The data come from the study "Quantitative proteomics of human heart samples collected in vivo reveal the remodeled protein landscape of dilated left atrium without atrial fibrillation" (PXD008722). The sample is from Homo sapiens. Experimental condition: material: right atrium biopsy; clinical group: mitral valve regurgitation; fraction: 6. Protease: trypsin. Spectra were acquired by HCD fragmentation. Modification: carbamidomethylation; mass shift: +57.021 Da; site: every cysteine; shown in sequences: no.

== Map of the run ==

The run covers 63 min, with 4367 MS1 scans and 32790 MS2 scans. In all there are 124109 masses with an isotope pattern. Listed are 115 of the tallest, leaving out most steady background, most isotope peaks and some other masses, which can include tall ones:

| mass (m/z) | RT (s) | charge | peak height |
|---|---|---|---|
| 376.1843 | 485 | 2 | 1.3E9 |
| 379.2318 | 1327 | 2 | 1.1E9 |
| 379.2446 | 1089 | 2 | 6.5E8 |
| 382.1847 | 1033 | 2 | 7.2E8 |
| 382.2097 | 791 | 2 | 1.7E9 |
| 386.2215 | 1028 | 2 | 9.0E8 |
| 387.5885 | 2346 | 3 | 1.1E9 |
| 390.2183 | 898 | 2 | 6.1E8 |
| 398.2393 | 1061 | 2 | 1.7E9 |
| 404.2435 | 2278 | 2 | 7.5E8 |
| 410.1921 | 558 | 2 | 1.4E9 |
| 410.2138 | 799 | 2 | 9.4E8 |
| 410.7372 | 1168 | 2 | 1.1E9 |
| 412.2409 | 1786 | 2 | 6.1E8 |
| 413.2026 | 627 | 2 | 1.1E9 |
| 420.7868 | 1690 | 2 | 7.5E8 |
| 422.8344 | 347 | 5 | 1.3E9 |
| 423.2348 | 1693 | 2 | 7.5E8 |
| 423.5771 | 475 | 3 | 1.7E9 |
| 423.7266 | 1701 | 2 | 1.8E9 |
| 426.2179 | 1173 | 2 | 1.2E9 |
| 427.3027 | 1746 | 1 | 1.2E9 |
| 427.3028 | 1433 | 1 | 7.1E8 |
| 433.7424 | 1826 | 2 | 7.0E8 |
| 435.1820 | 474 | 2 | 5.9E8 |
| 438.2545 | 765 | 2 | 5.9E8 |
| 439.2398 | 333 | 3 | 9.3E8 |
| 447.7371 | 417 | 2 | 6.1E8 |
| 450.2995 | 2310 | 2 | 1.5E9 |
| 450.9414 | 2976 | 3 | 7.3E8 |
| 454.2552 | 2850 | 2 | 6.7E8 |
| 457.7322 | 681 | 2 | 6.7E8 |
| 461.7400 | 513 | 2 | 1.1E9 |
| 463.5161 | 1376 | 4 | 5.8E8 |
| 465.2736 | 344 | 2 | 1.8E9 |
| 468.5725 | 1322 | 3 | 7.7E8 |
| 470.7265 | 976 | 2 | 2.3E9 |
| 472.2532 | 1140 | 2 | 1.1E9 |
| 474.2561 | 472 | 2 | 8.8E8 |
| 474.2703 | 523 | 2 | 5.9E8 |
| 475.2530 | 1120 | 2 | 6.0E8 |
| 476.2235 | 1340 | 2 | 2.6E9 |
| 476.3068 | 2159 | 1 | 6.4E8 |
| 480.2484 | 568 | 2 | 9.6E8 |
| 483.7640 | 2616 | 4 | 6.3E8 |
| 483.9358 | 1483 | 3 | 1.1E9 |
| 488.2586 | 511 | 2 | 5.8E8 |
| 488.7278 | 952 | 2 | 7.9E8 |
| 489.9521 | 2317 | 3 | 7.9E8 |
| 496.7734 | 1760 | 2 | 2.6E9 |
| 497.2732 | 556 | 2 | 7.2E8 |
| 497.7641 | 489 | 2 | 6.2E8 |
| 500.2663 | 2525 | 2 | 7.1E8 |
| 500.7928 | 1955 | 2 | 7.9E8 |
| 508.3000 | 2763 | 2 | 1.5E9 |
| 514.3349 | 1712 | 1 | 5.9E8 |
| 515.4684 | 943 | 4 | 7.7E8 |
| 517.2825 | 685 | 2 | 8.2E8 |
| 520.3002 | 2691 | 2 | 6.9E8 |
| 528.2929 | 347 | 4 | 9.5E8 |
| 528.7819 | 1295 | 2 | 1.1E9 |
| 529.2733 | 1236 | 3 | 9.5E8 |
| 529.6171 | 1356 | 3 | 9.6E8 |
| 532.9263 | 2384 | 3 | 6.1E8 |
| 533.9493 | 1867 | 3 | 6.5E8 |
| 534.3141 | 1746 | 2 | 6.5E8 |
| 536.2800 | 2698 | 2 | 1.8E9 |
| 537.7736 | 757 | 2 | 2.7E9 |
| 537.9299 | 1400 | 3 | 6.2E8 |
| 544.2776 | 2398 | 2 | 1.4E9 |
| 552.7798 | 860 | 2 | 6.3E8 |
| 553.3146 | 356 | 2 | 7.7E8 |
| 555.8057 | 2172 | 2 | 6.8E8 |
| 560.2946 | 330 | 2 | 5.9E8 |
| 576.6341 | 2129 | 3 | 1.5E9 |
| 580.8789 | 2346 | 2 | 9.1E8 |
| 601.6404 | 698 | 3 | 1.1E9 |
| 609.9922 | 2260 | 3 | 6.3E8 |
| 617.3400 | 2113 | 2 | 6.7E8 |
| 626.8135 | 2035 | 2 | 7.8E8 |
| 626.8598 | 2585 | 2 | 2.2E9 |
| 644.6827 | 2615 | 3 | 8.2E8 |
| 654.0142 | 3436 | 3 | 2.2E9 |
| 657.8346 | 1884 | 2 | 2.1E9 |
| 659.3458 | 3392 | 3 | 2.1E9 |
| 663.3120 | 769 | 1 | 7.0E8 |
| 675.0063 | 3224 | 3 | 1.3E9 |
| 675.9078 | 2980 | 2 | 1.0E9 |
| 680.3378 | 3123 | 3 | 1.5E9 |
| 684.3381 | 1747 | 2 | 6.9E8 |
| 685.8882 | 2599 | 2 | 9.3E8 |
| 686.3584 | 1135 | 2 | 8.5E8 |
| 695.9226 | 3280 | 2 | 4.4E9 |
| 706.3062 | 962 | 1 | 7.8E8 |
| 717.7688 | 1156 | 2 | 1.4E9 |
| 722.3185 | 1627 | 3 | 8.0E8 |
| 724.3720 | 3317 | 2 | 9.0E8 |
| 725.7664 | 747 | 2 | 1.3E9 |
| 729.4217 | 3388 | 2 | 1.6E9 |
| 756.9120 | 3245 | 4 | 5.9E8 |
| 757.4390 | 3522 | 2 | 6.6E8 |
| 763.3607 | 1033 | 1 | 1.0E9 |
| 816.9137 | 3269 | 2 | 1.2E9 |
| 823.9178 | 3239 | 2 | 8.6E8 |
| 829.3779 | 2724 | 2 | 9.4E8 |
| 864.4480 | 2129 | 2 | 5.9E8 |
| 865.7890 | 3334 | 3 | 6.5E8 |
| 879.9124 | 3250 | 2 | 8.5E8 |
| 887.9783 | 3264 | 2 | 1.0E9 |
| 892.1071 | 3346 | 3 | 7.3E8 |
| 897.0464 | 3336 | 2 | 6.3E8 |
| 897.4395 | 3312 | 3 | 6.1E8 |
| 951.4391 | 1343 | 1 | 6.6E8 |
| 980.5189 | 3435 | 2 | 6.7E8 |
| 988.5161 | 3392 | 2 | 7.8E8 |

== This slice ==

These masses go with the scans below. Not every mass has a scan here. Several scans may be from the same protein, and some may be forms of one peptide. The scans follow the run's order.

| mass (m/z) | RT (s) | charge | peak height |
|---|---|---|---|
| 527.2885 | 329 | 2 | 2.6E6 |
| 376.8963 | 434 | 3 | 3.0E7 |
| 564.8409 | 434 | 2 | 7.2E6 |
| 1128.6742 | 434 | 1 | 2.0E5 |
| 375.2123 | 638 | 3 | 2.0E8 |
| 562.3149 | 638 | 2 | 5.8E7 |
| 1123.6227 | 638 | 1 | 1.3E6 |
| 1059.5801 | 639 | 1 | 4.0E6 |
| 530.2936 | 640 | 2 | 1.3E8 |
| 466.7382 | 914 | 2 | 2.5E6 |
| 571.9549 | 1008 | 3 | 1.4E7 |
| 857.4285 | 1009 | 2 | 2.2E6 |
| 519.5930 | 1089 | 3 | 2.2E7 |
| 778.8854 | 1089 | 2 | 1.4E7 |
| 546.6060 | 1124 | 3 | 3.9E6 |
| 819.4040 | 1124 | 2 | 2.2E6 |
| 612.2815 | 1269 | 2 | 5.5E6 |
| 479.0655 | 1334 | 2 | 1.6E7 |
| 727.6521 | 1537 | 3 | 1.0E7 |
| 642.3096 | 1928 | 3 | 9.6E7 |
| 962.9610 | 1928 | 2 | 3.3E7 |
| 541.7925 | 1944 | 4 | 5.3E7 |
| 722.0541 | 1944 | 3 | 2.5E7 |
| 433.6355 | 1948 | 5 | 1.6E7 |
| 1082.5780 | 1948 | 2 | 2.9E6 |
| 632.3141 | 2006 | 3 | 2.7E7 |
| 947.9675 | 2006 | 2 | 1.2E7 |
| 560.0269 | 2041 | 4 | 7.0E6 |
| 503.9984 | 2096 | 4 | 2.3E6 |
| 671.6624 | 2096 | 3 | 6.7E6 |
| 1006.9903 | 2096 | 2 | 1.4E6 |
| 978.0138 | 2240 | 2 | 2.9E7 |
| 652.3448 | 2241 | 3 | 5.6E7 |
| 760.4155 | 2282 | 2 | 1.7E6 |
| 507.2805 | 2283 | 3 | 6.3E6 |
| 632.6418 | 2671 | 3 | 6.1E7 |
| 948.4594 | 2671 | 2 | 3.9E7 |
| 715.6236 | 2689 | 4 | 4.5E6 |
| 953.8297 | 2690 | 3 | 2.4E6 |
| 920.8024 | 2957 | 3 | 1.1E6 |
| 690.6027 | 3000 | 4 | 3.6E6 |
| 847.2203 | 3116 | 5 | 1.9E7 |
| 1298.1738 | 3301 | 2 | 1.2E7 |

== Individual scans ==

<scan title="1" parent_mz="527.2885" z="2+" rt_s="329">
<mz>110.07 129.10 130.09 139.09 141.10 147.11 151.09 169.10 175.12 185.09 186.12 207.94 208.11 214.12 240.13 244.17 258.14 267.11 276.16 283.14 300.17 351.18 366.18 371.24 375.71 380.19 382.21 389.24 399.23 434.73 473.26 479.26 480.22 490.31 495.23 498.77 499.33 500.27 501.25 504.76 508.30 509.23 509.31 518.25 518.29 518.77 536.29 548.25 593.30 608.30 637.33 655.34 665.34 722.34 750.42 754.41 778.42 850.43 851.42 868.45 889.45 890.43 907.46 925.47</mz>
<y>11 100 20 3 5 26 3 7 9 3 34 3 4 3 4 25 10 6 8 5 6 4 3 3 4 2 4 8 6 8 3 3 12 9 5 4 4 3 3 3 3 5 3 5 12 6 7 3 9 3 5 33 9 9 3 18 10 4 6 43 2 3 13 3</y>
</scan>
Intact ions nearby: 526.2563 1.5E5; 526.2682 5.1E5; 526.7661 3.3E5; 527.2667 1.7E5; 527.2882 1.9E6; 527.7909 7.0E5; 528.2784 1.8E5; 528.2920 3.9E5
Assignment: GKNVHELEK 99%
Marked peaks: 110.07: imm. H, 129.10: y1-H2O, 130.09: y1-NH3, 147.11: y1, 169.10: b2-NH3, 186.12: b2, 214.12: NV internal, 258.14: y2-H2O, 267.11: HE internal, 276.16: y2, 283.14: b3-NH3, 300.17: b3, 351.18: NVH internal, 366.18: VHE internal, 371.24: a4, 380.19: HEL internal, 382.21: b4-NH3, 389.24: y3, 399.23: b4, 434.73: y7(2+), 479.26: VHEL internal, 480.22: NVHE internal, 498.77: y8(2+), 500.27: y4-H2O, 501.25: y4-NH3, 508.30: a5, 509.23: HELE internal, 518.29: y4, 518.77: parent-NH3(2+), 536.29: b5, 637.33: y5-H2O, 655.34: y5, 665.34: b6, 754.41: y6, 778.42: b7, 851.42: y7-NH3, 868.45: y7, 889.45: b8-H2O, 890.43: b8-NH3, 907.46: b8

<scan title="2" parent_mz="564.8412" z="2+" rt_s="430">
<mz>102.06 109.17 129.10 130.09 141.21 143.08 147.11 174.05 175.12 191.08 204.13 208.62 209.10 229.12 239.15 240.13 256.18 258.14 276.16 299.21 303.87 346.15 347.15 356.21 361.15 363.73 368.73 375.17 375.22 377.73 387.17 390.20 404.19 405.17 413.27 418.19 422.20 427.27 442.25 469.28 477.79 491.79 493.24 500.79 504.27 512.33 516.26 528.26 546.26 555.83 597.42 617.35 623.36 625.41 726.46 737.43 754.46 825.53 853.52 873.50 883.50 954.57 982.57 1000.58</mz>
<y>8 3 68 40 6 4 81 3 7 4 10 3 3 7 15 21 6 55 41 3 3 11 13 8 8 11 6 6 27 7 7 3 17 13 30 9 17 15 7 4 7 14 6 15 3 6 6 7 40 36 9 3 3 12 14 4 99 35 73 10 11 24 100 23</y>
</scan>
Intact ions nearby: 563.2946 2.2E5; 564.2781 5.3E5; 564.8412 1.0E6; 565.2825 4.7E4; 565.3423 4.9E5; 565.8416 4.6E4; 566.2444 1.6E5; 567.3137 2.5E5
Assignment: VRKQLEVEK 99%
Marked peaks: 102.06: imm. E, 129.10: y1-H2O, 130.09: y1-NH3, 147.11: y1, 229.12: EV internal, 239.15: b2-NH3, 256.18: b2, 258.14: y2-H2O, 276.16: y2, 368.73: b6-H2O(2+), 375.22: y3, 377.73: b6(2+), 427.27: b7(2+), 491.79: b8(2+), 504.27: y4, 512.33: b4, 555.83: parent-H2O(2+), 597.42: a5, 617.35: y5, 625.41: b5, 726.46: a6, 737.43: b6-NH3, 754.46: b6, 825.53: a7, 853.52: b7, 873.50: y7, 954.57: a8, 982.57: b8

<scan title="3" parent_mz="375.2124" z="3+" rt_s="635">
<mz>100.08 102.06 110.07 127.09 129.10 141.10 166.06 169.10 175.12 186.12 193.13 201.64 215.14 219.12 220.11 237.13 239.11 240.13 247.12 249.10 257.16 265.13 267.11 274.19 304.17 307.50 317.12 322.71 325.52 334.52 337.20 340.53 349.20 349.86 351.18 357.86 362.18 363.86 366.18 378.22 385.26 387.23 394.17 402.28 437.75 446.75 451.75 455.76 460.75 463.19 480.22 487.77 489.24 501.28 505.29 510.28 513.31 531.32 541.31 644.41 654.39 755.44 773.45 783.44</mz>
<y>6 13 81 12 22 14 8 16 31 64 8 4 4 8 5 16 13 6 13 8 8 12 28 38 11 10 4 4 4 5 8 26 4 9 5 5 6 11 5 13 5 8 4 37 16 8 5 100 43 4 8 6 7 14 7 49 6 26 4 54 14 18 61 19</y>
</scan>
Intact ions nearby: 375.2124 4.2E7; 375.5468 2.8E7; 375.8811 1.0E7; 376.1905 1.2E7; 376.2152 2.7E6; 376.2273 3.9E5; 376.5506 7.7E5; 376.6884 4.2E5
Assignment: NVHELEKVR 99%
Marked peaks: 102.06: imm. E, 110.07: imm. H, 175.12: y1, 186.12: a2, 193.13: y3-NH3(2+), 201.64: y3(2+), 237.13: VH internal, 239.11: HE-CO internal, 249.10: HE-H2O internal, 257.16: y2-NH3, 267.11: HE internal, 274.19: y2, 304.17: y7(3+), 322.71: y5(2+), 337.20: y8(3+), 351.18: b3, 366.18: VHE internal, 378.22: y6-H2O(2+), 385.26: y3-NH3, 387.23: y6(2+), 402.28: y3, 446.75: y7-H2O(2+), 455.76: y7(2+), 463.19: b4-NH3, 480.22: b4, 505.29: y8(2+), 513.31: y4-H2O, 531.32: y4, 644.41: y5, 755.44: y6-H2O, 773.45: y6

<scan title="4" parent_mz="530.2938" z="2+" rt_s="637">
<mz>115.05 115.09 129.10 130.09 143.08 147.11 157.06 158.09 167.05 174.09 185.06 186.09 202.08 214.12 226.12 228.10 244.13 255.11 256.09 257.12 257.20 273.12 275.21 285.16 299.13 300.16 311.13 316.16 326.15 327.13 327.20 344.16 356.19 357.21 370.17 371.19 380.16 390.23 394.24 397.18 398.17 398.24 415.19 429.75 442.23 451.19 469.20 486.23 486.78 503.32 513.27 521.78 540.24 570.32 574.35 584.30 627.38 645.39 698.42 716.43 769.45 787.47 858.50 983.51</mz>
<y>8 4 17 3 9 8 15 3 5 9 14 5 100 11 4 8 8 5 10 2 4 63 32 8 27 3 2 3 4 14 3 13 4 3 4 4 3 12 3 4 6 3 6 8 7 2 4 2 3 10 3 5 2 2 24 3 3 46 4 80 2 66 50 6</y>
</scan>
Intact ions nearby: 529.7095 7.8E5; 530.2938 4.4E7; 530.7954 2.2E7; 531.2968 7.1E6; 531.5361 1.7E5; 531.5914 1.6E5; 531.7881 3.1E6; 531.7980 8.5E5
Assignment: SNAAAAALDKK 99%
Marked peaks: 115.09: AA-CO internal, 129.10: y1-H2O, 130.09: y1-NH3, 143.08: AA internal, 147.11: y1, 158.09: NA-CO internal, 174.09: a2, 185.06: b2-NH3, 186.09: NA internal, 202.08: b2, 214.12: AAA internal, 244.13: DK internal, 255.11: b3-H2O, 256.09: b3-NH3, 257.12: NAA internal, 257.20: y2-H2O, 273.12: b3, 275.21: y2, 285.16: AAAA internal, 300.16: ALD internal, 316.16: a4, 326.15: b4-H2O, 327.13: b4-NH3, 327.20: AAAL internal, 344.16: b4, 357.21: LDK internal, 371.19: AALD internal, 390.23: y3, 394.24: y8(2+), 397.18: b5-H2O, 398.17: b5-NH3, 415.19: b5, 429.75: y9(2+), 469.20: b6-NH3, 486.23: b6, 486.78: y10(2+), 503.32: y4, 521.78: parent-NH3(2+), 540.24: b7-NH3, 574.35: y5, 627.38: y6-H2O, 645.39: y6, 698.42: y7-H2O, 716.43: y7, 769.45: y8-H2O, 787.47: y8, 858.50: y9

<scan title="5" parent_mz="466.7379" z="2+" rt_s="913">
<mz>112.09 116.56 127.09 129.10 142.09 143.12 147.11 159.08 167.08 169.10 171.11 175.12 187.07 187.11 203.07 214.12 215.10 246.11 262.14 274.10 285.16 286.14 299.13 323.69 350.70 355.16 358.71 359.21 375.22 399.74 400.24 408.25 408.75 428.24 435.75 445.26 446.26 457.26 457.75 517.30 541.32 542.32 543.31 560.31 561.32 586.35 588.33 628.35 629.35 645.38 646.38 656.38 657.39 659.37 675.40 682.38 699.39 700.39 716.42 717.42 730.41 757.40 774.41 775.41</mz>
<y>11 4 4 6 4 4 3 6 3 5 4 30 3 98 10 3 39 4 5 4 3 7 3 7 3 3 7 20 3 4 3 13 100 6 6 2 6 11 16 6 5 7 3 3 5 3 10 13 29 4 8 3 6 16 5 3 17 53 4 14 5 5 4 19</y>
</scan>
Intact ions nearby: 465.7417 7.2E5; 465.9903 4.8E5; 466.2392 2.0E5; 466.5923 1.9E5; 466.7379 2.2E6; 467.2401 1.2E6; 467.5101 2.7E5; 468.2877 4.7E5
Assignment: SN[+0.9840]AAAAALDK 90%
Marked peaks: 129.10: y1-H2O, 147.11: y1, 203.07: b2, 246.11: a3, 262.14: y2, 274.10: b3, 375.22: y3, 446.26: y4, 517.30: y5, 588.33: y6, 659.37: y7, 730.41: y8

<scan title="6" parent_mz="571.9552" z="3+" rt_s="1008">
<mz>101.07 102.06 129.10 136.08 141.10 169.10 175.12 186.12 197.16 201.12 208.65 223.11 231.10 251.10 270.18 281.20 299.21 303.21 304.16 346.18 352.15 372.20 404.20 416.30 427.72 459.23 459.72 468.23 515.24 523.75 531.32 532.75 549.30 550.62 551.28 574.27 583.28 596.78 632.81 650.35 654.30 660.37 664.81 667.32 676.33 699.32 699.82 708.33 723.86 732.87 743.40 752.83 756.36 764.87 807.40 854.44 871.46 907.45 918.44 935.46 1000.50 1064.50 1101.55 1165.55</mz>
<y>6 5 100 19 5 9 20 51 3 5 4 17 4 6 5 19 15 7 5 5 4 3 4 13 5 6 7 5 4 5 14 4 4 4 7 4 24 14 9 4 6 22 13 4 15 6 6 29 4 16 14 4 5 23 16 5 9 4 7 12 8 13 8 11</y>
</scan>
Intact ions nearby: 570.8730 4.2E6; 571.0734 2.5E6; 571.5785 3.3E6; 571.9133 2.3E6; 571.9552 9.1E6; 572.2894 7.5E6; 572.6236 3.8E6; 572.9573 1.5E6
Assignment: GKLSYTQ[+0.9840]QM[+15.9949]EDLKR 98%
Marked peaks: 101.07: imm. Q, 102.06: imm. E, 136.08: imm. Y, 141.10: b3-H2O(2+), 169.10: b2-NH3, 175.12: y1, 186.12: b2, 201.12: LS internal, 208.65: y3(2+), 223.11: SY-CO internal, 231.10: TQ[+0.9840] internal, 251.10: SY internal, 281.20: b3-H2O, 299.21: b3, 303.21: y2, 352.15: SYT internal, 372.20: y6-CH4SO(2+), 404.20: y6(2+), 416.30: y3, 459.23: y7-H2O(2+), 459.72: y7-NH3(2+), 468.23: y7(2+), 523.75: y8-H2O(2+), 531.32: y4, 532.75: y8(2+), 549.30: b5, 550.62: parent-CH4SO(3+), 551.28: y9-CH4SO(2+), 574.27: y9-H2O(2+), 583.28: y9(2+), 632.81: y10-CH4SO(2+), 650.35: b6, 660.37: y5, 664.81: y10(2+), 676.33: y11-CH4SO(2+), 699.32: y11-H2O(2+), 699.82: y11-NH3(2+), 708.33: y11(2+), 732.87: y12-CH4SO(2+), 743.40: y6-CH4SO, 756.36: y12-NH3(2+), 764.87: y12(2+), 807.40: y6, 871.46: y7-CH4SO, 907.45: b8, 918.44: y7-NH3, 935.46: y7, 1000.50: y8-CH4SO, 1064.50: y8, 1101.55: y9-CH4SO, 1165.55: y9

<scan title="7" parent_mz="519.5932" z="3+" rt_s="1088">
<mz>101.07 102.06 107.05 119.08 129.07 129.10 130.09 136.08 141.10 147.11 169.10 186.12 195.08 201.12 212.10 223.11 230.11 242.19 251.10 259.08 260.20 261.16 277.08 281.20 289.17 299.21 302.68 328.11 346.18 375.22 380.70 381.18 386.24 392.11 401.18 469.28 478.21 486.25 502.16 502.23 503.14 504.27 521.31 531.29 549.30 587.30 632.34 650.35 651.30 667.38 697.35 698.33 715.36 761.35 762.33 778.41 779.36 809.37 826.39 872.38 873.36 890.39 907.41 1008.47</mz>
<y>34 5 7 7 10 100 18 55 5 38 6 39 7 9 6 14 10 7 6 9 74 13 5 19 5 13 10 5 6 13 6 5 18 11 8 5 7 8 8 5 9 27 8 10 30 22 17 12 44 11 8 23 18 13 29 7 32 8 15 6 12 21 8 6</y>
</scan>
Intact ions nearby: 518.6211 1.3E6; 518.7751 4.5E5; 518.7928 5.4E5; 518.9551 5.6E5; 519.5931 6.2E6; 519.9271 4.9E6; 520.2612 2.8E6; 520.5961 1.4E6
Against scan 6, the neutral mass is about 157.09 Da lighter. Recurring here: that scan's b2, b3, b5 and b6. Moved by the same mass: that scan's y8 to 907.41 (y7 here), y9 to 1008.47 (y8 here).
Assignment: GKLSYTQQM[+15.9949]EDLK 99%
Marked peaks: 101.07: imm. Q, 102.06: imm. E, 129.10: y1-H2O, 130.09: y1-NH3, 136.08: imm. Y, 141.10: b3-H2O(2+), 147.11: y1, 169.10: b2-NH3, 186.12: b2, 201.12: LS internal, 212.10: TQ-H2O internal, 223.11: SY-CO internal, 230.11: TQ internal, 242.19: y2-H2O, 251.10: SY internal, 259.08: M[+15.9949]E-H2O internal, 260.20: y2, 277.08: M[+15.9949]E internal, 281.20: b3-H2O, 299.21: b3, 375.22: y3, 380.70: b7-H2O(2+), 381.18: y6-H2O(2+), 386.24: b4, 392.11: M[+15.9949]ED internal, 486.25: y4-H2O, 504.27: y4, 521.31: a5, 531.29: b5-H2O, 549.30: b5, 587.30: y5-CH4SO, 632.34: b6-H2O, 650.35: b6, 651.30: y5, 715.36: y6-CH4SO, 761.35: y6-H2O, 762.33: y6-NH3, 778.41: b7, 779.36: y6, 890.39: y7-NH3, 907.41: y7, 1008.47: y8

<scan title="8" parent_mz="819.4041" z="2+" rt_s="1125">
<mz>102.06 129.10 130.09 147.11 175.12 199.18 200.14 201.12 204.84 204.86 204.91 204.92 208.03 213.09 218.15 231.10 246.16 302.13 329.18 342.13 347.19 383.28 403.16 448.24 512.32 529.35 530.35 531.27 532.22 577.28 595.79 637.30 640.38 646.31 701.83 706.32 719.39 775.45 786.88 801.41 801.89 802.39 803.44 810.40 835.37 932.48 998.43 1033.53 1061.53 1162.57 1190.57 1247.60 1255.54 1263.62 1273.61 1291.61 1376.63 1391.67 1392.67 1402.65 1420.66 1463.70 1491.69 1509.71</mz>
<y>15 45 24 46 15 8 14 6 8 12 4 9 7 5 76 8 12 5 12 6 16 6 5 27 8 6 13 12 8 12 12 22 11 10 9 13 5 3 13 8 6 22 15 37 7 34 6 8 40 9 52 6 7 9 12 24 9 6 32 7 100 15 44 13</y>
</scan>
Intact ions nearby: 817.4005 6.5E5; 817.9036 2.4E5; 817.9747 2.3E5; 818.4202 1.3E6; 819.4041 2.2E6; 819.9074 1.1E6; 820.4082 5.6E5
Assignment: LLREQYEEETEAK 99%
Marked peaks: 102.06: imm. E, 129.10: y1-H2O, 130.09: y1-NH3, 147.11: y1, 199.18: a2, 200.14: y2-H2O, 201.12: y2-NH3, 213.09: ET-H2O internal, 218.15: y2, 231.10: ET internal, 302.13: TEA internal, 329.18: y3-H2O, 347.19: y3, 383.28: b3, 448.24: y4, 512.32: b4, 531.27: b8(2+), 577.28: y5, 595.79: b9(2+), 637.30: b10-H2O(2+), 640.38: b5, 646.31: b10(2+), 701.83: b11-H2O(2+), 706.32: y6, 775.45: a6, 803.44: b6, 810.40: parent-H2O(2+), 835.37: y7, 932.48: b7, 998.43: y8, 1033.53: a8, 1061.53: b8, 1162.57: a9, 1190.57: b9, 1255.54: y10, 1263.62: a10, 1273.61: b10-H2O, 1291.61: b10, 1392.67: a11, 1402.65: b11-H2O, 1420.66: b11, 1463.70: a12, 1491.69: b12

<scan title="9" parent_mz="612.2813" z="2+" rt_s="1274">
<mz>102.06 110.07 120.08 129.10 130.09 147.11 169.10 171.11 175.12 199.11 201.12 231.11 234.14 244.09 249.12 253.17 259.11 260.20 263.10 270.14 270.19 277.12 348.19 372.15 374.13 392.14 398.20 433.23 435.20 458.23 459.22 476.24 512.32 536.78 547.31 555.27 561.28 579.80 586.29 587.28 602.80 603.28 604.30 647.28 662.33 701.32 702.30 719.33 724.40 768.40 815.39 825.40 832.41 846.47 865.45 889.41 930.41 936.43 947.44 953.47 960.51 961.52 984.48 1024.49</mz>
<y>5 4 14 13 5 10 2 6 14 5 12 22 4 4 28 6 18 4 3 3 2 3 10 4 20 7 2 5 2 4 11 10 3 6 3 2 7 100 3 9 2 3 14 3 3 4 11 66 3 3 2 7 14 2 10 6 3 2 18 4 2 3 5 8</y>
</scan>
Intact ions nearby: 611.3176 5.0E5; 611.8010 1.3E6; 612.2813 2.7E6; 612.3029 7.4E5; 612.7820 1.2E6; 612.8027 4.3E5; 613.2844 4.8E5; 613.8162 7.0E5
Assignment: EFDIN[+0.9840]QQNSK 99%
Marked peaks: 102.06: a1, 120.08: imm. F, 129.10: y1-H2O, 130.09: y1-NH3, 147.11: y1, 234.14: y2, 244.09: N[+0.9840]Q internal, 249.12: a2, 259.11: b2-H2O, 263.10: FD internal, 277.12: b2, 348.19: y3, 372.15: N[+0.9840]QQ internal, 374.13: b3-H2O, 392.14: b3, 458.23: y4-H2O, 459.22: y4-NH3, 476.24: y4, 586.29: y5-H2O, 587.28: y5-NH3, 604.30: y5, 701.32: y6-H2O, 702.30: y6-NH3, 719.33: y6, 815.39: y7-NH3, 832.41: y7, 930.41: y8-NH3, 947.44: y8

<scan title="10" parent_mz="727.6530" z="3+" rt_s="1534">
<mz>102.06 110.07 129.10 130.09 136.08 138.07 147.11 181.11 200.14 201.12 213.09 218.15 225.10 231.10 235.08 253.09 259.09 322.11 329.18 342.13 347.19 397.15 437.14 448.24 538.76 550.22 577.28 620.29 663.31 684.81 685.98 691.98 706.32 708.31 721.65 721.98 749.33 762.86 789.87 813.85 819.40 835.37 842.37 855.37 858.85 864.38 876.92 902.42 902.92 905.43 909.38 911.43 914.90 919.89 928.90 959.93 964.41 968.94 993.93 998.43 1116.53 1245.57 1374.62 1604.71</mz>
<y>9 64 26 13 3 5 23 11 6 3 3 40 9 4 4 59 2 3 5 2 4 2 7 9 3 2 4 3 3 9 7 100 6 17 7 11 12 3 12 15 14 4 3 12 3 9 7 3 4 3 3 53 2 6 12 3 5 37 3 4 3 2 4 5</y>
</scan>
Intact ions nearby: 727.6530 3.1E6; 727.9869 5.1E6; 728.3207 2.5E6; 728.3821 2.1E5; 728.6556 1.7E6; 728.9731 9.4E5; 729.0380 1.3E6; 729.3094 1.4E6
Assignment: no reliable match

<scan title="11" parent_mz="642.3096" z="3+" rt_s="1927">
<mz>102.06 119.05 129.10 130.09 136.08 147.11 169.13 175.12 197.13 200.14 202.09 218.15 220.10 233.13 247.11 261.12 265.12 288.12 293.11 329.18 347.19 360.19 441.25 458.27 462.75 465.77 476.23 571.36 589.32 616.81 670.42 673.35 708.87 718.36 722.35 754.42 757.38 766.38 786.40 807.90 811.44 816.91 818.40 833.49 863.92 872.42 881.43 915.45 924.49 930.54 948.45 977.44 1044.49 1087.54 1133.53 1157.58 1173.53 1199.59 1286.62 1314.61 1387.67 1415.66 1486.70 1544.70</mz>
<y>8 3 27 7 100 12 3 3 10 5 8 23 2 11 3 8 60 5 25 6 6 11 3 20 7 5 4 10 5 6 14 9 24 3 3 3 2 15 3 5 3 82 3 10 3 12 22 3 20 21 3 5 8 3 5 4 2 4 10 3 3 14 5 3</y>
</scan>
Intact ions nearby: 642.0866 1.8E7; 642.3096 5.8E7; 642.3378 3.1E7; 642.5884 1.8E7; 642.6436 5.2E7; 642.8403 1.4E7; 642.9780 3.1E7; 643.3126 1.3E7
Assignment: YETDAIQRTEELEEAK 99%
Marked peaks: 102.06: imm. E, 129.10: y1-H2O, 130.09: y1-NH3, 136.08: imm. Y, 147.11: y1, 200.14: y2-H2O, 218.15: y2, 265.12: a2, 288.12: TDA internal, 293.11: b2, 329.18: y3-H2O, 347.19: y3, 476.23: y4, 589.32: y5, 616.81: y10(2+), 673.35: y11(2+), 708.87: y12(2+), 718.36: y6, 757.38: y13-H2O(2+), 766.38: y13(2+), 807.90: y14-H2O(2+), 816.91: y14(2+), 872.42: y15-H2O(2+), 881.43: y15(2+), 948.45: y8

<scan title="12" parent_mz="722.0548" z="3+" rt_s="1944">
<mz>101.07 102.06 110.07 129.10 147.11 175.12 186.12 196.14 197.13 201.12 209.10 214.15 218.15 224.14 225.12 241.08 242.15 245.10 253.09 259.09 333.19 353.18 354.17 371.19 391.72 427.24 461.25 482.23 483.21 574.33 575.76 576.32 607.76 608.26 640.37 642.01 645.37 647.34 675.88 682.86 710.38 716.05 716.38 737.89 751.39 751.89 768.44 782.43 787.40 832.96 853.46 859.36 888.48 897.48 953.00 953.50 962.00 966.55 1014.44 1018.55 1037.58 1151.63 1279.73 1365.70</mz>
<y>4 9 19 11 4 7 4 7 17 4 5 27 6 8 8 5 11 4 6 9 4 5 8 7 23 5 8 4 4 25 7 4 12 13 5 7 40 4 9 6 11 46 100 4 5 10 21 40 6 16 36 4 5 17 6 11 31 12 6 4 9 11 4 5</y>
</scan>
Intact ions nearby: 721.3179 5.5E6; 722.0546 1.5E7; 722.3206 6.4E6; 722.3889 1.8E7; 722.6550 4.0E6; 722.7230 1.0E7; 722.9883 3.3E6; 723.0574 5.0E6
Assignment: QLEEEGKAKNALAHALQSAR 99%
Marked peaks: 101.07: a1, 102.06: imm. E, 110.07: imm. H, 175.12: y1, 186.12: GK internal, 209.10: AH internal, 214.15: a2, 224.14: b2-H2O, 225.12: b2-NH3, 241.08: EE-H2O internal, 242.15: b2, 259.09: EE internal, 333.19: y3, 353.18: b3-H2O, 354.17: b3-NH3, 371.19: b3, 391.72: y7(2+), 427.24: y8(2+), 461.25: y4, 482.23: b4-H2O, 483.21: b4-NH3, 574.33: y5, 576.32: y11(2+), 640.37: y12(2+), 645.37: y6, 647.34: b12-H2O(2+), 675.88: y13(2+), 682.86: b13-H2O(2+), 716.05: parent-H2O(3+), 716.38: parent-NH3(3+), 751.39: b14-H2O(2+), 751.89: b14-NH3(2+), 768.44: y15(2+), 782.43: y7, 787.40: b15-NH3(2+), 832.96: y16(2+), 853.46: y8, 888.48: y17-H2O(2+), 897.48: y17(2+), 953.00: y18-H2O(2+), 953.50: y18-NH3(2+), 962.00: y18(2+), 966.55: y9, 1018.55: y19(2+), 1037.58: y10, 1151.63: y11, 1279.73: y12, 1365.70: b13-NH3

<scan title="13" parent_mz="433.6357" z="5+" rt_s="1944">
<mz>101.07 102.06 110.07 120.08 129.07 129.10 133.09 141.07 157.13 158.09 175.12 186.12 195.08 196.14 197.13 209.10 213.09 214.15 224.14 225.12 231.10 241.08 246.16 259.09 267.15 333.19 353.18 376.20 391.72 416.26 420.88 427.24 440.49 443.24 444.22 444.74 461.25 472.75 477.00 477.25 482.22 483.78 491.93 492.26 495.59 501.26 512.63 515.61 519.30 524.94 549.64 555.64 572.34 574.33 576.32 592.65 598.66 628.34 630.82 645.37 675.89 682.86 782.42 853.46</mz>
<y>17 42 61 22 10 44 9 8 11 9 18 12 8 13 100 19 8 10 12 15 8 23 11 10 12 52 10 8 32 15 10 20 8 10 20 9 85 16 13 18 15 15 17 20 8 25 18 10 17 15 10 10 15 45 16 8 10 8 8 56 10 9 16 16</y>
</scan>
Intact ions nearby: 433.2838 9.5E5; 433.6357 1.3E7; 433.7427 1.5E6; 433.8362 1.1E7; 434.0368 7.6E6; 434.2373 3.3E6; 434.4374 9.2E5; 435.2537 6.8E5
Same neutral mass as scan 12, at another charge and at about the same time. The peaks in common include that scan's y5, y6, y7, y7(2+), y8, y8(2+), y11(2+) and y13(2+).
Assignment: QLEEEGKAKNALAHALQSAR 99%
Marked peaks: 101.07: a1, 102.06: imm. E, 110.07: imm. H, 158.09: y1-NH3, 175.12: y1, 186.12: GK internal, 209.10: AH internal, 214.15: a2, 224.14: b2-H2O, 225.12: b2-NH3, 231.10: EE-CO internal, 241.08: EE-H2O internal, 246.16: y2, 259.09: EE internal, 333.19: y3, 353.18: b3-H2O, 391.72: y7(2+), 427.24: y8(2+), 443.24: y4-H2O, 444.22: y4-NH3, 461.25: y4, 482.22: b4-H2O, 483.78: y9(2+), 512.63: y15(3+), 519.30: y10(2+), 555.64: y16(3+), 574.33: y5, 576.32: y11(2+), 598.66: y17(3+), 628.34: y6-NH3, 645.37: y6, 675.89: y13(2+), 682.86: b13-H2O(2+), 782.42: y7, 853.46: y8

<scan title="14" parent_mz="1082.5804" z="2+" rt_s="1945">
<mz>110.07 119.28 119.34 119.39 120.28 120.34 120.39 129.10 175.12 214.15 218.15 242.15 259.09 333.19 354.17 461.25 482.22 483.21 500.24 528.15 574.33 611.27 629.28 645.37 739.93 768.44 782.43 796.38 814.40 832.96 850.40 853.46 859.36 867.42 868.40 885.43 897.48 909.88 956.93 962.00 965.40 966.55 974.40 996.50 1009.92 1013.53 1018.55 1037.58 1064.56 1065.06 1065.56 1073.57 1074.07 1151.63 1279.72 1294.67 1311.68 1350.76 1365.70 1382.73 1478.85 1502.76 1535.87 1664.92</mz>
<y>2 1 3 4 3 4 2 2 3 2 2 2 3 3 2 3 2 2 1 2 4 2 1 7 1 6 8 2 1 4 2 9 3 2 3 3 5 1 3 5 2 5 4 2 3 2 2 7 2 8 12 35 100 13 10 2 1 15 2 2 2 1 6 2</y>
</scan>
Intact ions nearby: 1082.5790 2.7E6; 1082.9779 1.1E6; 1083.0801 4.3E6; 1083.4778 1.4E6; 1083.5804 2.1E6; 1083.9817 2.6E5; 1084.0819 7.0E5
Same neutral mass as scan 12, in a different charge state and at about the same time. The peaks in common include that scan's y10, y11, y12, y15(2+), y16(2+), y17(2+), y18(2+) and y19(2+).
Assignment: QLEEEGKAKNALAHALQSAR 99%
Marked peaks: 110.07: imm. H, 175.12: y1, 214.15: a2, 242.15: b2, 259.09: EE internal, 333.19: y3, 354.17: b3-NH3, 461.25: y4, 482.22: b4-H2O, 483.21: b4-NH3, 500.24: b4, 574.33: y5, 611.27: b5-H2O, 629.28: b5, 645.37: y6, 739.93: y14(2+), 768.44: y15(2+), 782.43: y7, 796.38: b7-H2O, 814.40: b7, 832.96: y16(2+), 853.46: y8, 867.42: b8-H2O, 868.40: b8-NH3, 885.43: b8, 897.48: y17(2+), 962.00: y18(2+), 966.55: y9, 996.50: b9-NH3, 1013.53: b9, 1018.55: y19(2+), 1037.58: y10, 1073.57: parent-H2O(2+), 1074.07: parent-NH3(2+), 1151.63: y11, 1279.72: y12, 1294.67: b12-NH3, 1311.68: b12, 1350.76: y13, 1365.70: b13-NH3, 1382.73: b13, 1478.85: y14, 1502.76: b14-NH3, 1535.87: y15, 1664.92: y16

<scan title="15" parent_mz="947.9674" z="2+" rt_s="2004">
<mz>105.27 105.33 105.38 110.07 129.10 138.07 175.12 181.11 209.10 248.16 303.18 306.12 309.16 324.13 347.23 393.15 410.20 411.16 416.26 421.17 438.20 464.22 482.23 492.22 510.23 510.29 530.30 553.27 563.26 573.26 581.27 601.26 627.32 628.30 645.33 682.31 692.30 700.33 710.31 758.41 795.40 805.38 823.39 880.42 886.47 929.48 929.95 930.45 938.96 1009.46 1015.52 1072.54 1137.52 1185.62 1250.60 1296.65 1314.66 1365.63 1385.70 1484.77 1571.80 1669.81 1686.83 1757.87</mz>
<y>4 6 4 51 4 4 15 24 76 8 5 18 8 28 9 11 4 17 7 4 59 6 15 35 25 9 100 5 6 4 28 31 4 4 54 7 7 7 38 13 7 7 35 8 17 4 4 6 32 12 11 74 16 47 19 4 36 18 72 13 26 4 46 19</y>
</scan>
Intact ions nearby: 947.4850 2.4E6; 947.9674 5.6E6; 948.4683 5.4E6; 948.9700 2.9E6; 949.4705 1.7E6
Assignment: HADSVAELGEQIDNLQR 99%
Marked peaks: 110.07: imm. H, 175.12: y1, 181.11: a2, 209.10: b2, 303.18: y2, 306.12: b3-H2O, 324.13: b3, 393.15: b4-H2O, 411.16: b4, 416.26: y3, 482.23: a5, 492.22: b5-H2O, 510.23: b5, 530.30: y4, 553.27: a6, 563.26: b6-H2O, 581.27: b6, 627.32: y5-H2O, 628.30: y5-NH3, 645.33: y5, 682.31: a7, 692.30: b7-H2O, 710.31: b7, 758.41: y6, 795.40: a8, 805.38: b8-H2O, 823.39: b8, 880.42: b9, 886.47: y7, 938.96: parent-H2O(2+), 1009.46: b10, 1015.52: y8, 1072.54: y9, 1137.52: b11, 1185.62: y10, 1250.60: b12, 1296.65: y11-H2O, 1314.66: y11, 1365.63: b13, 1385.70: y12, 1484.77: y13, 1571.80: y14, 1669.81: y15-NH3, 1686.83: y15, 1757.87: y16

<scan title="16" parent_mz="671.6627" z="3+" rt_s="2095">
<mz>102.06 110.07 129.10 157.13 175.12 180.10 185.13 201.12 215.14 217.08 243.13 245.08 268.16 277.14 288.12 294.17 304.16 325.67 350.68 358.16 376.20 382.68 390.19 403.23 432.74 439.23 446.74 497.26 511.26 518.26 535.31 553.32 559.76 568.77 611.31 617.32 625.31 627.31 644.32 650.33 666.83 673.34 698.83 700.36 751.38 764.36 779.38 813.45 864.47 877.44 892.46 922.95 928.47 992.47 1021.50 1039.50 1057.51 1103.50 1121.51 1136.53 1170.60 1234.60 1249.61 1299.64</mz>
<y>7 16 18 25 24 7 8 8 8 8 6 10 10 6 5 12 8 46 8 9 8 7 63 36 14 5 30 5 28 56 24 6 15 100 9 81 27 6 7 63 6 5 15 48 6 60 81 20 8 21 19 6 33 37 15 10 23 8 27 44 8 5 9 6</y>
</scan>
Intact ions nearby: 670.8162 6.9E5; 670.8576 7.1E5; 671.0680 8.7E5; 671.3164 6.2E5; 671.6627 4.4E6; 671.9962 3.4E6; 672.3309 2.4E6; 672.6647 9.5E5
Assignment: HRLQN[+0.9840]EIEDLM[+15.9949]VDVER 99%
Marked peaks: 102.06: imm. E, 110.07: imm. H, 175.12: y1, 215.14: EI-CO internal, 217.08: N[+0.9840]E-CO internal, 243.13: EI internal, 245.08: N[+0.9840]E internal, 268.16: b4(2+), 277.14: b2-NH3, 294.17: b2, 304.16: y2, 325.67: b5(2+), 350.68: y6-CH4SO(2+), 358.16: N[+0.9840]EI internal, 382.68: y6(2+), 390.19: b6(2+), 403.23: y3, 439.23: y7(2+), 446.74: b7(2+), 511.26: b8(2+), 518.26: y4, 535.31: b4, 559.76: b9-H2O(2+), 568.77: b9(2+), 617.32: y5, 625.31: b10(2+), 650.33: b5, 698.83: b11(2+), 700.36: y6-CH4SO, 751.38: a6, 764.36: y6, 779.38: b6, 813.45: y7-CH4SO, 864.47: a7, 877.44: y7, 892.46: b7, 928.47: y8-CH4SO, 992.47: y8, 1021.50: b8, 1057.51: y9-CH4SO, 1103.50: y9-H2O, 1121.51: y9, 1136.53: b9, 1170.60: y10-CH4SO, 1234.60: y10, 1249.61: b10, 1299.64: y11-CH4SO

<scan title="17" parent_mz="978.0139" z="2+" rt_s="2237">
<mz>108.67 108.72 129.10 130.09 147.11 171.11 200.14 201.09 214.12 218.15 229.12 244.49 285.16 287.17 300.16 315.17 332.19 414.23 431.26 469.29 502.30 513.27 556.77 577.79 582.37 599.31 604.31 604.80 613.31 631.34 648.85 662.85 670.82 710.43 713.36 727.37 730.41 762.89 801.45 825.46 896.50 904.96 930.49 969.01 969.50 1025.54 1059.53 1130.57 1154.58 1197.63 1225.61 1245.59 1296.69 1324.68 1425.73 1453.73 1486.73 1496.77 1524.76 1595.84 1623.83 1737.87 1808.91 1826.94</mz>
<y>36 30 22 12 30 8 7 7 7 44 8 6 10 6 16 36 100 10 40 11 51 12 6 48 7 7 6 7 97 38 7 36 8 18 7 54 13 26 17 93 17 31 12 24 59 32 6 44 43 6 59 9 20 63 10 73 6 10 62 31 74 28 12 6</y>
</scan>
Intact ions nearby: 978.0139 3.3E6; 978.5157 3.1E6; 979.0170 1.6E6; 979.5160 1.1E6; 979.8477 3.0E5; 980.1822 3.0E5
Assignment: LAQRLQDAEEAVEAVNAK 99%
Marked peaks: 129.10: y1-H2O, 130.09: y1-NH3, 147.11: y1, 171.11: AV internal, 200.14: y2-H2O, 201.09: AE internal, 214.12: VN internal, 218.15: y2, 229.12: VE internal, 285.16: AVN internal, 300.16: EAV internal, 315.17: y3-NH3, 332.19: y3, 414.23: y4-NH3, 431.26: y4, 469.29: b4, 502.30: y5, 513.27: b9(2+), 577.79: b10(2+), 582.37: b5, 604.31: b11-H2O(2+), 604.80: b11-NH3(2+), 613.31: b11(2+), 631.34: y6, 662.85: b12(2+), 710.43: b6, 727.37: b13(2+), 730.41: y7, 762.89: b14(2+), 801.45: y8, 825.46: b7, 896.50: b8, 904.96: b17(2+), 930.49: y9, 969.01: parent-H2O(2+), 969.50: parent-NH3(2+), 1025.54: b9, 1059.53: y10, 1130.57: y11, 1154.58: b10, 1197.63: a11, 1225.61: b11, 1245.59: y12, 1296.69: a12, 1324.68: b12, 1425.73: a13, 1453.73: b13, 1486.73: y14, 1496.77: a14, 1524.76: b14, 1595.84: a15, 1623.83: b15, 1737.87: b16, 1808.91: b17

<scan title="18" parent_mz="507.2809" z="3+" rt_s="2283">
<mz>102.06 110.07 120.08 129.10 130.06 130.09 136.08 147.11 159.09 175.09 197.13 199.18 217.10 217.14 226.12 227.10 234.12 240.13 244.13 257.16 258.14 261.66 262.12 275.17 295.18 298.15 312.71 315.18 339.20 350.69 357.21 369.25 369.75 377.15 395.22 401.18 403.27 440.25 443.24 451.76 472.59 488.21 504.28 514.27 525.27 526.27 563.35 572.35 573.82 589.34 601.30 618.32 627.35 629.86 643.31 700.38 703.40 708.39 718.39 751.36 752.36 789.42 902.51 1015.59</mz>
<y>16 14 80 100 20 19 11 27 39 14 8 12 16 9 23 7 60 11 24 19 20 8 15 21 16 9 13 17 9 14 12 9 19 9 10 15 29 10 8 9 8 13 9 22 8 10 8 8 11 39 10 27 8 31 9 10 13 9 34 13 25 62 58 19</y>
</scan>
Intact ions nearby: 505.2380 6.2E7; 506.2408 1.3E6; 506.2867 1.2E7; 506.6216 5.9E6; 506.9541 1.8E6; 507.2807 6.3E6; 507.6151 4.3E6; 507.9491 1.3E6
Assignment: NFDKILAEWKQK 99%
Marked peaks: 102.06: imm. E, 120.08: imm. F, 129.10: y1-H2O, 130.09: y1-NH3, 147.11: y1, 159.09: imm. W, 234.12: a2, 244.13: DK internal, 257.16: y2-H2O, 258.14: y2-NH3, 262.12: b2, 275.17: y2, 295.18: y4(2+), 315.18: WK internal, 350.69: y5-H2O(2+), 357.21: DKI internal, 377.15: b3, 395.22: y6(2+), 403.27: y3, 443.24: WKQ internal, 451.76: y7(2+), 488.21: b4-NH3, 504.28: FDKI internal, 572.35: y9(2+), 589.34: y4, 601.30: b5-NH3, 618.32: b5, 629.86: y10(2+), 700.38: y5-H2O, 703.40: y11(2+), 718.39: y5, 789.42: y6, 902.51: y7, 1015.59: y8

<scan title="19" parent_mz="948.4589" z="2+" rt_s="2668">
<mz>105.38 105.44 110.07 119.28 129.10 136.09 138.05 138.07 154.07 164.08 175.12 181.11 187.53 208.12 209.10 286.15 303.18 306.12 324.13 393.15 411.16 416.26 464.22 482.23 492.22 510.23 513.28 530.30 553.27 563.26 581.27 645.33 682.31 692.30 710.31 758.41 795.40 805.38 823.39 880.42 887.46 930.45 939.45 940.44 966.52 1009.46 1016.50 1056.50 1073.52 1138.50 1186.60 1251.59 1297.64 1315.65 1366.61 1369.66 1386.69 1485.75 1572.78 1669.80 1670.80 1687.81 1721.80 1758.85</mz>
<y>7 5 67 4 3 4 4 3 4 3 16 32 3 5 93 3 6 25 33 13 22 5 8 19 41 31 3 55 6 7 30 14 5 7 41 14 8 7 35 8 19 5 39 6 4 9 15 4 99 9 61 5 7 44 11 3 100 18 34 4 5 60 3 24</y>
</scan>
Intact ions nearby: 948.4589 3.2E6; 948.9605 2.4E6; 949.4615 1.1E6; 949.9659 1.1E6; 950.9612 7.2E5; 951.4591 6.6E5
Relative to scan 15, this peptide measures about 0.98 Da heavier. Shared peaks include that scan's b9, b10, y1, y2, y3, y4, y5 and y6. Moved by the same mass: that scan's b11 to 1138.50, b12 to 1251.59, b13 to 1366.61, y7 to 887.46, y8 to 1016.50.
Assignment: HADSVAELGEQ[+0.9840]IDNLQR 99%
Marked peaks: 110.07: imm. H, 175.12: y1, 181.11: a2, 209.10: b2, 286.15: y2-NH3, 303.18: y2, 306.12: b3-H2O, 324.13: b3, 393.15: b4-H2O, 411.16: b4, 416.26: y3, 482.23: a5, 492.22: b5-H2O, 510.23: b5, 513.28: y4-NH3, 530.30: y4, 553.27: a6, 563.26: b6-H2O, 581.27: b6, 645.33: y5, 682.31: a7, 692.30: b7-H2O, 710.31: b7, 758.41: y6, 795.40: a8, 805.38: b8-H2O, 823.39: b8, 880.42: b9, 887.46: y7, 939.45: parent-H2O(2+), 1009.46: b10, 1016.50: y8, 1056.50: y9-NH3, 1073.52: y9, 1138.50: b11, 1186.60: y10, 1251.59: b12, 1297.64: y11-H2O, 1315.65: y11, 1366.61: b13, 1369.66: y12-NH3, 1386.69: y12, 1485.75: y13, 1572.78: y14, 1669.80: y15-H2O, 1670.80: y15-NH3, 1687.81: y15, 1721.80: b16, 1758.85: y16

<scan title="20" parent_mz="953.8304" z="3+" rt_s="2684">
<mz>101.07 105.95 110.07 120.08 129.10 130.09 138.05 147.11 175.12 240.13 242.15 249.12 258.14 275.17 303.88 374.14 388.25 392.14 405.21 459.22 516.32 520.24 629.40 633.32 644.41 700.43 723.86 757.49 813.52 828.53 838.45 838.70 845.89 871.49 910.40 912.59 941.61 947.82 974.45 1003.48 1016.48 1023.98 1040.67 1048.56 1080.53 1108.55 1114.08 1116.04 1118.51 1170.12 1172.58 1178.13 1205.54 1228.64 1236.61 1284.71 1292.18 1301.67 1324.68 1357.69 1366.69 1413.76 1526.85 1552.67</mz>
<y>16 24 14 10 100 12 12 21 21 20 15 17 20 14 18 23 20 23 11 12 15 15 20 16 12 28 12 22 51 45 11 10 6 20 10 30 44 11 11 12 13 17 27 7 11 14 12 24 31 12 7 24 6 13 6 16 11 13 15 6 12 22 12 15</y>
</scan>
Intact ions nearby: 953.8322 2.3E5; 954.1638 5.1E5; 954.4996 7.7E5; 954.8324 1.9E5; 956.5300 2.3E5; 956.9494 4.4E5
Assignment: KEFDINQQN[+0.9840]SKIEDEQVLALQLQK 95%
Marked peaks: 101.07: imm. Q, 120.08: imm. F, 129.10: y1-H2O, 130.09: y1-NH3, 147.11: y1, 240.13: b2-H2O, 242.15: LQ internal, 258.14: b2, 275.17: y2, 374.14: EFD-H2O internal, 388.25: y3, 392.14: EFD internal, 405.21: b3, 516.32: y4, 520.24: b4, 629.40: y5, 633.32: b5, 700.43: y6, 723.86: b12(2+), 813.52: y7, 845.89: b14(2+), 871.49: y15(2+), 912.59: y8, 947.82: parent-H2O(3+), 974.45: b16(2+), 1003.48: b8, 1023.98: b17(2+), 1048.56: y18-NH3(2+), 1080.53: b18(2+), 1114.08: y19(2+), 1116.04: b19(2+), 1118.51: b9, 1172.58: b20(2+), 1205.54: b10, 1236.61: b21(2+), 1284.71: y11, 1301.67: y22(2+), 1357.69: y23-NH3(2+), 1413.76: y12, 1526.85: y13

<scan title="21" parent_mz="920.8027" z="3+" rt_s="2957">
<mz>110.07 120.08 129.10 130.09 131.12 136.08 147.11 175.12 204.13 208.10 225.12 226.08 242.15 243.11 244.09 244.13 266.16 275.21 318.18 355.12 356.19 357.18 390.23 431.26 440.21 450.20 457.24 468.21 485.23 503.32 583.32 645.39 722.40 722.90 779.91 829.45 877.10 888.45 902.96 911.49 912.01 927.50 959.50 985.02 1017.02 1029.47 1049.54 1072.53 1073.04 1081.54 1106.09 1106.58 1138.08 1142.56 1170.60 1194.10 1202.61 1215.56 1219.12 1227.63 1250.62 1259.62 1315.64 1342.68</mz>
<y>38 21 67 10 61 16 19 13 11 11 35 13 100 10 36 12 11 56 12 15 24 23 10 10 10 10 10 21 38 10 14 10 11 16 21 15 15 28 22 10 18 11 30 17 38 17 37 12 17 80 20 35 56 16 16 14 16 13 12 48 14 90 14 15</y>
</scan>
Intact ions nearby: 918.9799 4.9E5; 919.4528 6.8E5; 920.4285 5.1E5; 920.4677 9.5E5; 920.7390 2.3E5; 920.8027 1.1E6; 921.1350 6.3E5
Assignment: LQNEIEDLM[+15.9949]VDVERSNAAAAALDKK selected as M+1 99%
Marked peaks: 129.10: y1-H2O, 130.09: y1-NH3, 147.11: y1, 225.12: b2-NH3, 226.08: NE-H2O internal, 242.15: b2, 243.11: QN internal, 244.09: NE internal, 244.13: DK internal, 275.21: y2, 356.19: b3, 357.18: NEI internal, 390.23: y3, 457.24: a4, 468.21: b4-NH3, 485.23: b4, 503.32: y4, 645.39: y6, 722.40: y14(2+), 722.90: y14(2+) M+1, 779.91: y15(2+), 829.45: y16(2+), 902.96: y17(2+), 927.50: y18-CH4SO(2+), 959.50: y18(2+), 985.02: y19-CH4SO(2+), 1017.02: y19(2+), 1049.54: y20-CH4SO(2+), 1072.53: y20-H2O(2+), 1073.04: y20-H2O(2+) M+1, 1081.54: y20(2+), 1106.09: y21-CH4SO(2+), 1106.58: y21-CH4SO(2+) M+1, 1138.08: y21(2+), 1170.60: y22-CH4SO(2+), 1194.10: y22-NH3(2+), 1202.61: y22(2+), 1227.63: y23-CH4SO(2+), 1250.62: y23-H2O(2+), 1259.62: y23(2+)

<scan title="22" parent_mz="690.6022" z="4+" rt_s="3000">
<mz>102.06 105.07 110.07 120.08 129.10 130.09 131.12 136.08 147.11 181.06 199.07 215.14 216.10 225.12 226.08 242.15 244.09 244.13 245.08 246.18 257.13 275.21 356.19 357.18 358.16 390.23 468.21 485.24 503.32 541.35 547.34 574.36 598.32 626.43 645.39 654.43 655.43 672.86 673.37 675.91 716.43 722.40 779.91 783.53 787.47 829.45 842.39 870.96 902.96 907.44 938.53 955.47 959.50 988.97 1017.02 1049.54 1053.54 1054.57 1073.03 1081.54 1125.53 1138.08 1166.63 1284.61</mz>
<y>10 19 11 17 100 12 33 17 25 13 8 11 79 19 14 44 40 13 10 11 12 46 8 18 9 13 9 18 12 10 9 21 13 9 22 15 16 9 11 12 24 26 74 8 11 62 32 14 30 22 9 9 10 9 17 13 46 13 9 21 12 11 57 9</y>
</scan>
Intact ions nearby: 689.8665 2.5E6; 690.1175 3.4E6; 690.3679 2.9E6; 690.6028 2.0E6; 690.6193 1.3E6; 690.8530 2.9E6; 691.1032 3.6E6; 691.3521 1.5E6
Against scan 4, the neutral mass is about 1699.81 Da heavier. Shared peaks include that scan's y1, y2, y3, y4, y5, y6, y7 and y8.
Assignment: LQNEIEDLM[+15.9949]VDVERSNAAAAALDKK 99%
Marked peaks: 102.06: imm. E, 129.10: y1-H2O, 130.09: y1-NH3, 147.11: y1, 216.10: NE-CO internal, 225.12: b2-NH3, 226.08: NE-H2O internal, 242.15: b2, 244.09: NE internal, 244.13: DK internal, 245.08: ED internal, 275.21: y2, 356.19: b3, 357.18: NEI internal, 358.16: IED internal, 390.23: y3, 468.21: b4-NH3, 485.24: b4, 503.32: y4, 574.36: y5, 598.32: b5, 645.39: y6, 672.86: y13(2+), 673.37: y13(2+) M+1, 716.43: y7, 722.40: y14(2+), 779.91: y15(2+), 787.47: y8, 829.45: y16(2+), 842.39: b7, 870.96: y17-CH4SO(2+), 902.96: y17(2+), 955.47: b8, 959.50: y18(2+), 1017.02: y19(2+), 1049.54: y20-CH4SO(2+), 1073.03: y20-NH3(2+), 1081.54: y20(2+), 1138.08: y21(2+)

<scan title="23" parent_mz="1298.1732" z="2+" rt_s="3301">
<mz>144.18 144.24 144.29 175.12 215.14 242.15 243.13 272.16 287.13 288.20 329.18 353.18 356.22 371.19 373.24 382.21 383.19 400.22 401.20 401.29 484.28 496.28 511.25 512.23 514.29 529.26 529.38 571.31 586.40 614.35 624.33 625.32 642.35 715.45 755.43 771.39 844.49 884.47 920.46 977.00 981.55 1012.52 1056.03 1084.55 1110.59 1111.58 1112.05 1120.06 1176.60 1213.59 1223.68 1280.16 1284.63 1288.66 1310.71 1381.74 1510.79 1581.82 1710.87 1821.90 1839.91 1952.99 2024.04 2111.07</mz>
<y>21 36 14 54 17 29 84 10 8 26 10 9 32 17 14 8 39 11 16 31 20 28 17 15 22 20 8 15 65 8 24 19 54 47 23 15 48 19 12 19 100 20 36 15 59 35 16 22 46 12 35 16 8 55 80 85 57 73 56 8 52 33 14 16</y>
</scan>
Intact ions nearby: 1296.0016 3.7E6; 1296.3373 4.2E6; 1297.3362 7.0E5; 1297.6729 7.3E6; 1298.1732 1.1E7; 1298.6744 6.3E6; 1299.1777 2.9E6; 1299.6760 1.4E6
Assignment: LELQSALEEAEASLEHEEGKILR selected as M+1 99%
Marked peaks: 175.12: y1, 215.14: a2, 242.15: LQ internal, 243.13: b2, 272.16: SAL internal, 287.13: QSA internal, 288.20: y2, 329.18: LQS internal, 353.18: ELQ-H2O internal, 356.22: b3, 371.19: ELQ internal, 400.22: LQSA internal, 401.20: SALE internal, 401.29: y3, 484.28: b4, 529.38: y4, 571.31: b5, 586.40: y5, 614.35: a6, 624.33: b6-H2O, 625.32: b6-NH3, 642.35: b6, 715.45: y6, 755.43: b7, 844.49: y7, 884.47: b8, 920.46: y16(2+), 977.00: y17(2+), 981.55: y8, 1012.52: y18(2+), 1056.03: y19(2+), 1084.55: b10, 1110.59: y9, 1120.06: y20(2+), 1176.60: y21(2+), 1213.59: b11, 1223.68: y10, 1284.63: b12, 1288.66: parent-H2O(2+), 1310.71: y11, 1381.74: y12, 1510.79: y13, 1581.82: y14, 1710.87: y15, 1821.90: y16-H2O, 1839.91: y16, 1952.99: y17, 2024.04: y18, 2111.07: y19

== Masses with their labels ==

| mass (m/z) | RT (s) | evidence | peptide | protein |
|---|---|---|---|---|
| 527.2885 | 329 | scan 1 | GKNVHELEK | MYH6 (or a close relative) |
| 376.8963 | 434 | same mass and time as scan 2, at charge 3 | VRKQLEVEK | MYH6 |
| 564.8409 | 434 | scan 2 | VRKQLEVEK | MYH6 |
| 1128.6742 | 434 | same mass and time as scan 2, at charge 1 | VRKQLEVEK | MYH6 |
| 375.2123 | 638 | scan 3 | NVHELEKVR | MYH6 |
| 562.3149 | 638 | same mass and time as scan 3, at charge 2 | NVHELEKVR | MYH6 |
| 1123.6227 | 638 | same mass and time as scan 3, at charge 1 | NVHELEKVR | MYH6 |
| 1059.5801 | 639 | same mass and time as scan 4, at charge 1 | SNAAAAALDKK | MYH6 (or a close relative) |
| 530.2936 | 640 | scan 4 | SNAAAAALDKK | MYH6 (or a close relative) |
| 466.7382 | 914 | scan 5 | SN[+0.9840]AAAAALDK | MYH6 (or a close relative) |
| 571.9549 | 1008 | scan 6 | GKLSYTQ[+0.9840]QM[+15.9949]EDLKR | MYH6 |
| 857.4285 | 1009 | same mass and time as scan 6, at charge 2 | GKLSYTQ[+0.9840]QM[+15.9949]EDLKR | MYH6 |
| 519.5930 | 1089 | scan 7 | GKLSYTQQM[+15.9949]EDLK | MYH6 |
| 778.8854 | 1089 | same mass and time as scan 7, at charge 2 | GKLSYTQQM[+15.9949]EDLK | MYH6 |
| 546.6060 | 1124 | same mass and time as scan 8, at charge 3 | LLREQYEEETEAK | MYH6 (or a close relative) |
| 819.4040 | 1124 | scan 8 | LLREQYEEETEAK | MYH6 (or a close relative) |
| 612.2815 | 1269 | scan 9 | EFDIN[+0.9840]QQNSK | MYH6 |
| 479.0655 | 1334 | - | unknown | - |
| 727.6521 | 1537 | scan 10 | unknown | - |
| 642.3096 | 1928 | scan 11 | YETDAIQRTEELEEAK | MYH6 (or a close relative) |
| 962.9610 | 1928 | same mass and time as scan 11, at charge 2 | YETDAIQRTEELEEAK | MYH6 (or a close relative) |
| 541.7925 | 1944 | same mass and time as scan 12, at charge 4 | QLEEEGKAKNALAHALQSAR | MYH6 |
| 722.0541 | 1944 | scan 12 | QLEEEGKAKNALAHALQSAR | MYH6 |
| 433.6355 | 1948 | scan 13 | QLEEEGKAKNALAHALQSAR | MYH6 |
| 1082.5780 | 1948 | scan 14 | QLEEEGKAKNALAHALQSAR | MYH6 |
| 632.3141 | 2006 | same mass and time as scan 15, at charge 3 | HADSVAELGEQIDNLQR | MYH6 (or a close relative) |
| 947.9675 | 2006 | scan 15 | HADSVAELGEQIDNLQR | MYH6 (or a close relative) |
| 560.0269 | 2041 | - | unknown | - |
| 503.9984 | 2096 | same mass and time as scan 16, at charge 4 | HRLQN[+0.9840]EIEDLM[+15.9949]VDVER | MYH6 (or a close relative) |
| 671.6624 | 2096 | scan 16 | HRLQN[+0.9840]EIEDLM[+15.9949]VDVER | MYH6 (or a close relative) |
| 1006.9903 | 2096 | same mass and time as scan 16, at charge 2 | HRLQN[+0.9840]EIEDLM[+15.9949]VDVER | MYH6 (or a close relative) |
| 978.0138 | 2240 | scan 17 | LAQRLQDAEEAVEAVNAK | MYH6 |
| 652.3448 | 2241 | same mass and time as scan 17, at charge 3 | LAQRLQDAEEAVEAVNAK | MYH6 |
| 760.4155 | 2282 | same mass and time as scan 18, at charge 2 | NFDKILAEWKQK | MYH6 (or a close relative) |
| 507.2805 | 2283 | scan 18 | NFDKILAEWKQK | MYH6 (or a close relative) |
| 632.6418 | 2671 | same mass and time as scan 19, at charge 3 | HADSVAELGEQ[+0.9840]IDNLQR | MYH6 (or a close relative) |
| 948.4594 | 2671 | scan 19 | HADSVAELGEQ[+0.9840]IDNLQR | MYH6 (or a close relative) |
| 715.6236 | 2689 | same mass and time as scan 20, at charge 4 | KEFDINQQN[+0.9840]SKIEDEQVLALQLQK | MYH6 |
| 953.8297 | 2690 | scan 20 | KEFDINQQN[+0.9840]SKIEDEQVLALQLQK | MYH6 |
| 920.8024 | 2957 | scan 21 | LQNEIEDLM[+15.9949]VDVERSNAAAAALDKK selected as M+1 | MYH6 (or a close relative) |
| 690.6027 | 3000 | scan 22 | LQNEIEDLM[+15.9949]VDVERSNAAAAALDKK | MYH6 (or a close relative) |
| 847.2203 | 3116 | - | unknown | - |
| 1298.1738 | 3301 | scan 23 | LELQSALEEAEASLEHEEGKILR selected as M+1 | MYH6 |

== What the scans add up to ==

- Scans 1, 2, 3, 4, 5, 6, 7, 8, 9, 11, 12, 13, 14, 15, 16, 17, 18, 19, 20, 21, 22 and 23: 18 peptides of Myosin-6 (MYH6, P13533). These scans cover residues 1085-1108, 1198-1214, 1306-1339, 1344-1356, 1377-1392, 1395-1412, 1421-1447, 1450-1461 and 1522-1562 of its 1939 residues. 9 of the peptides could also come from a close relative.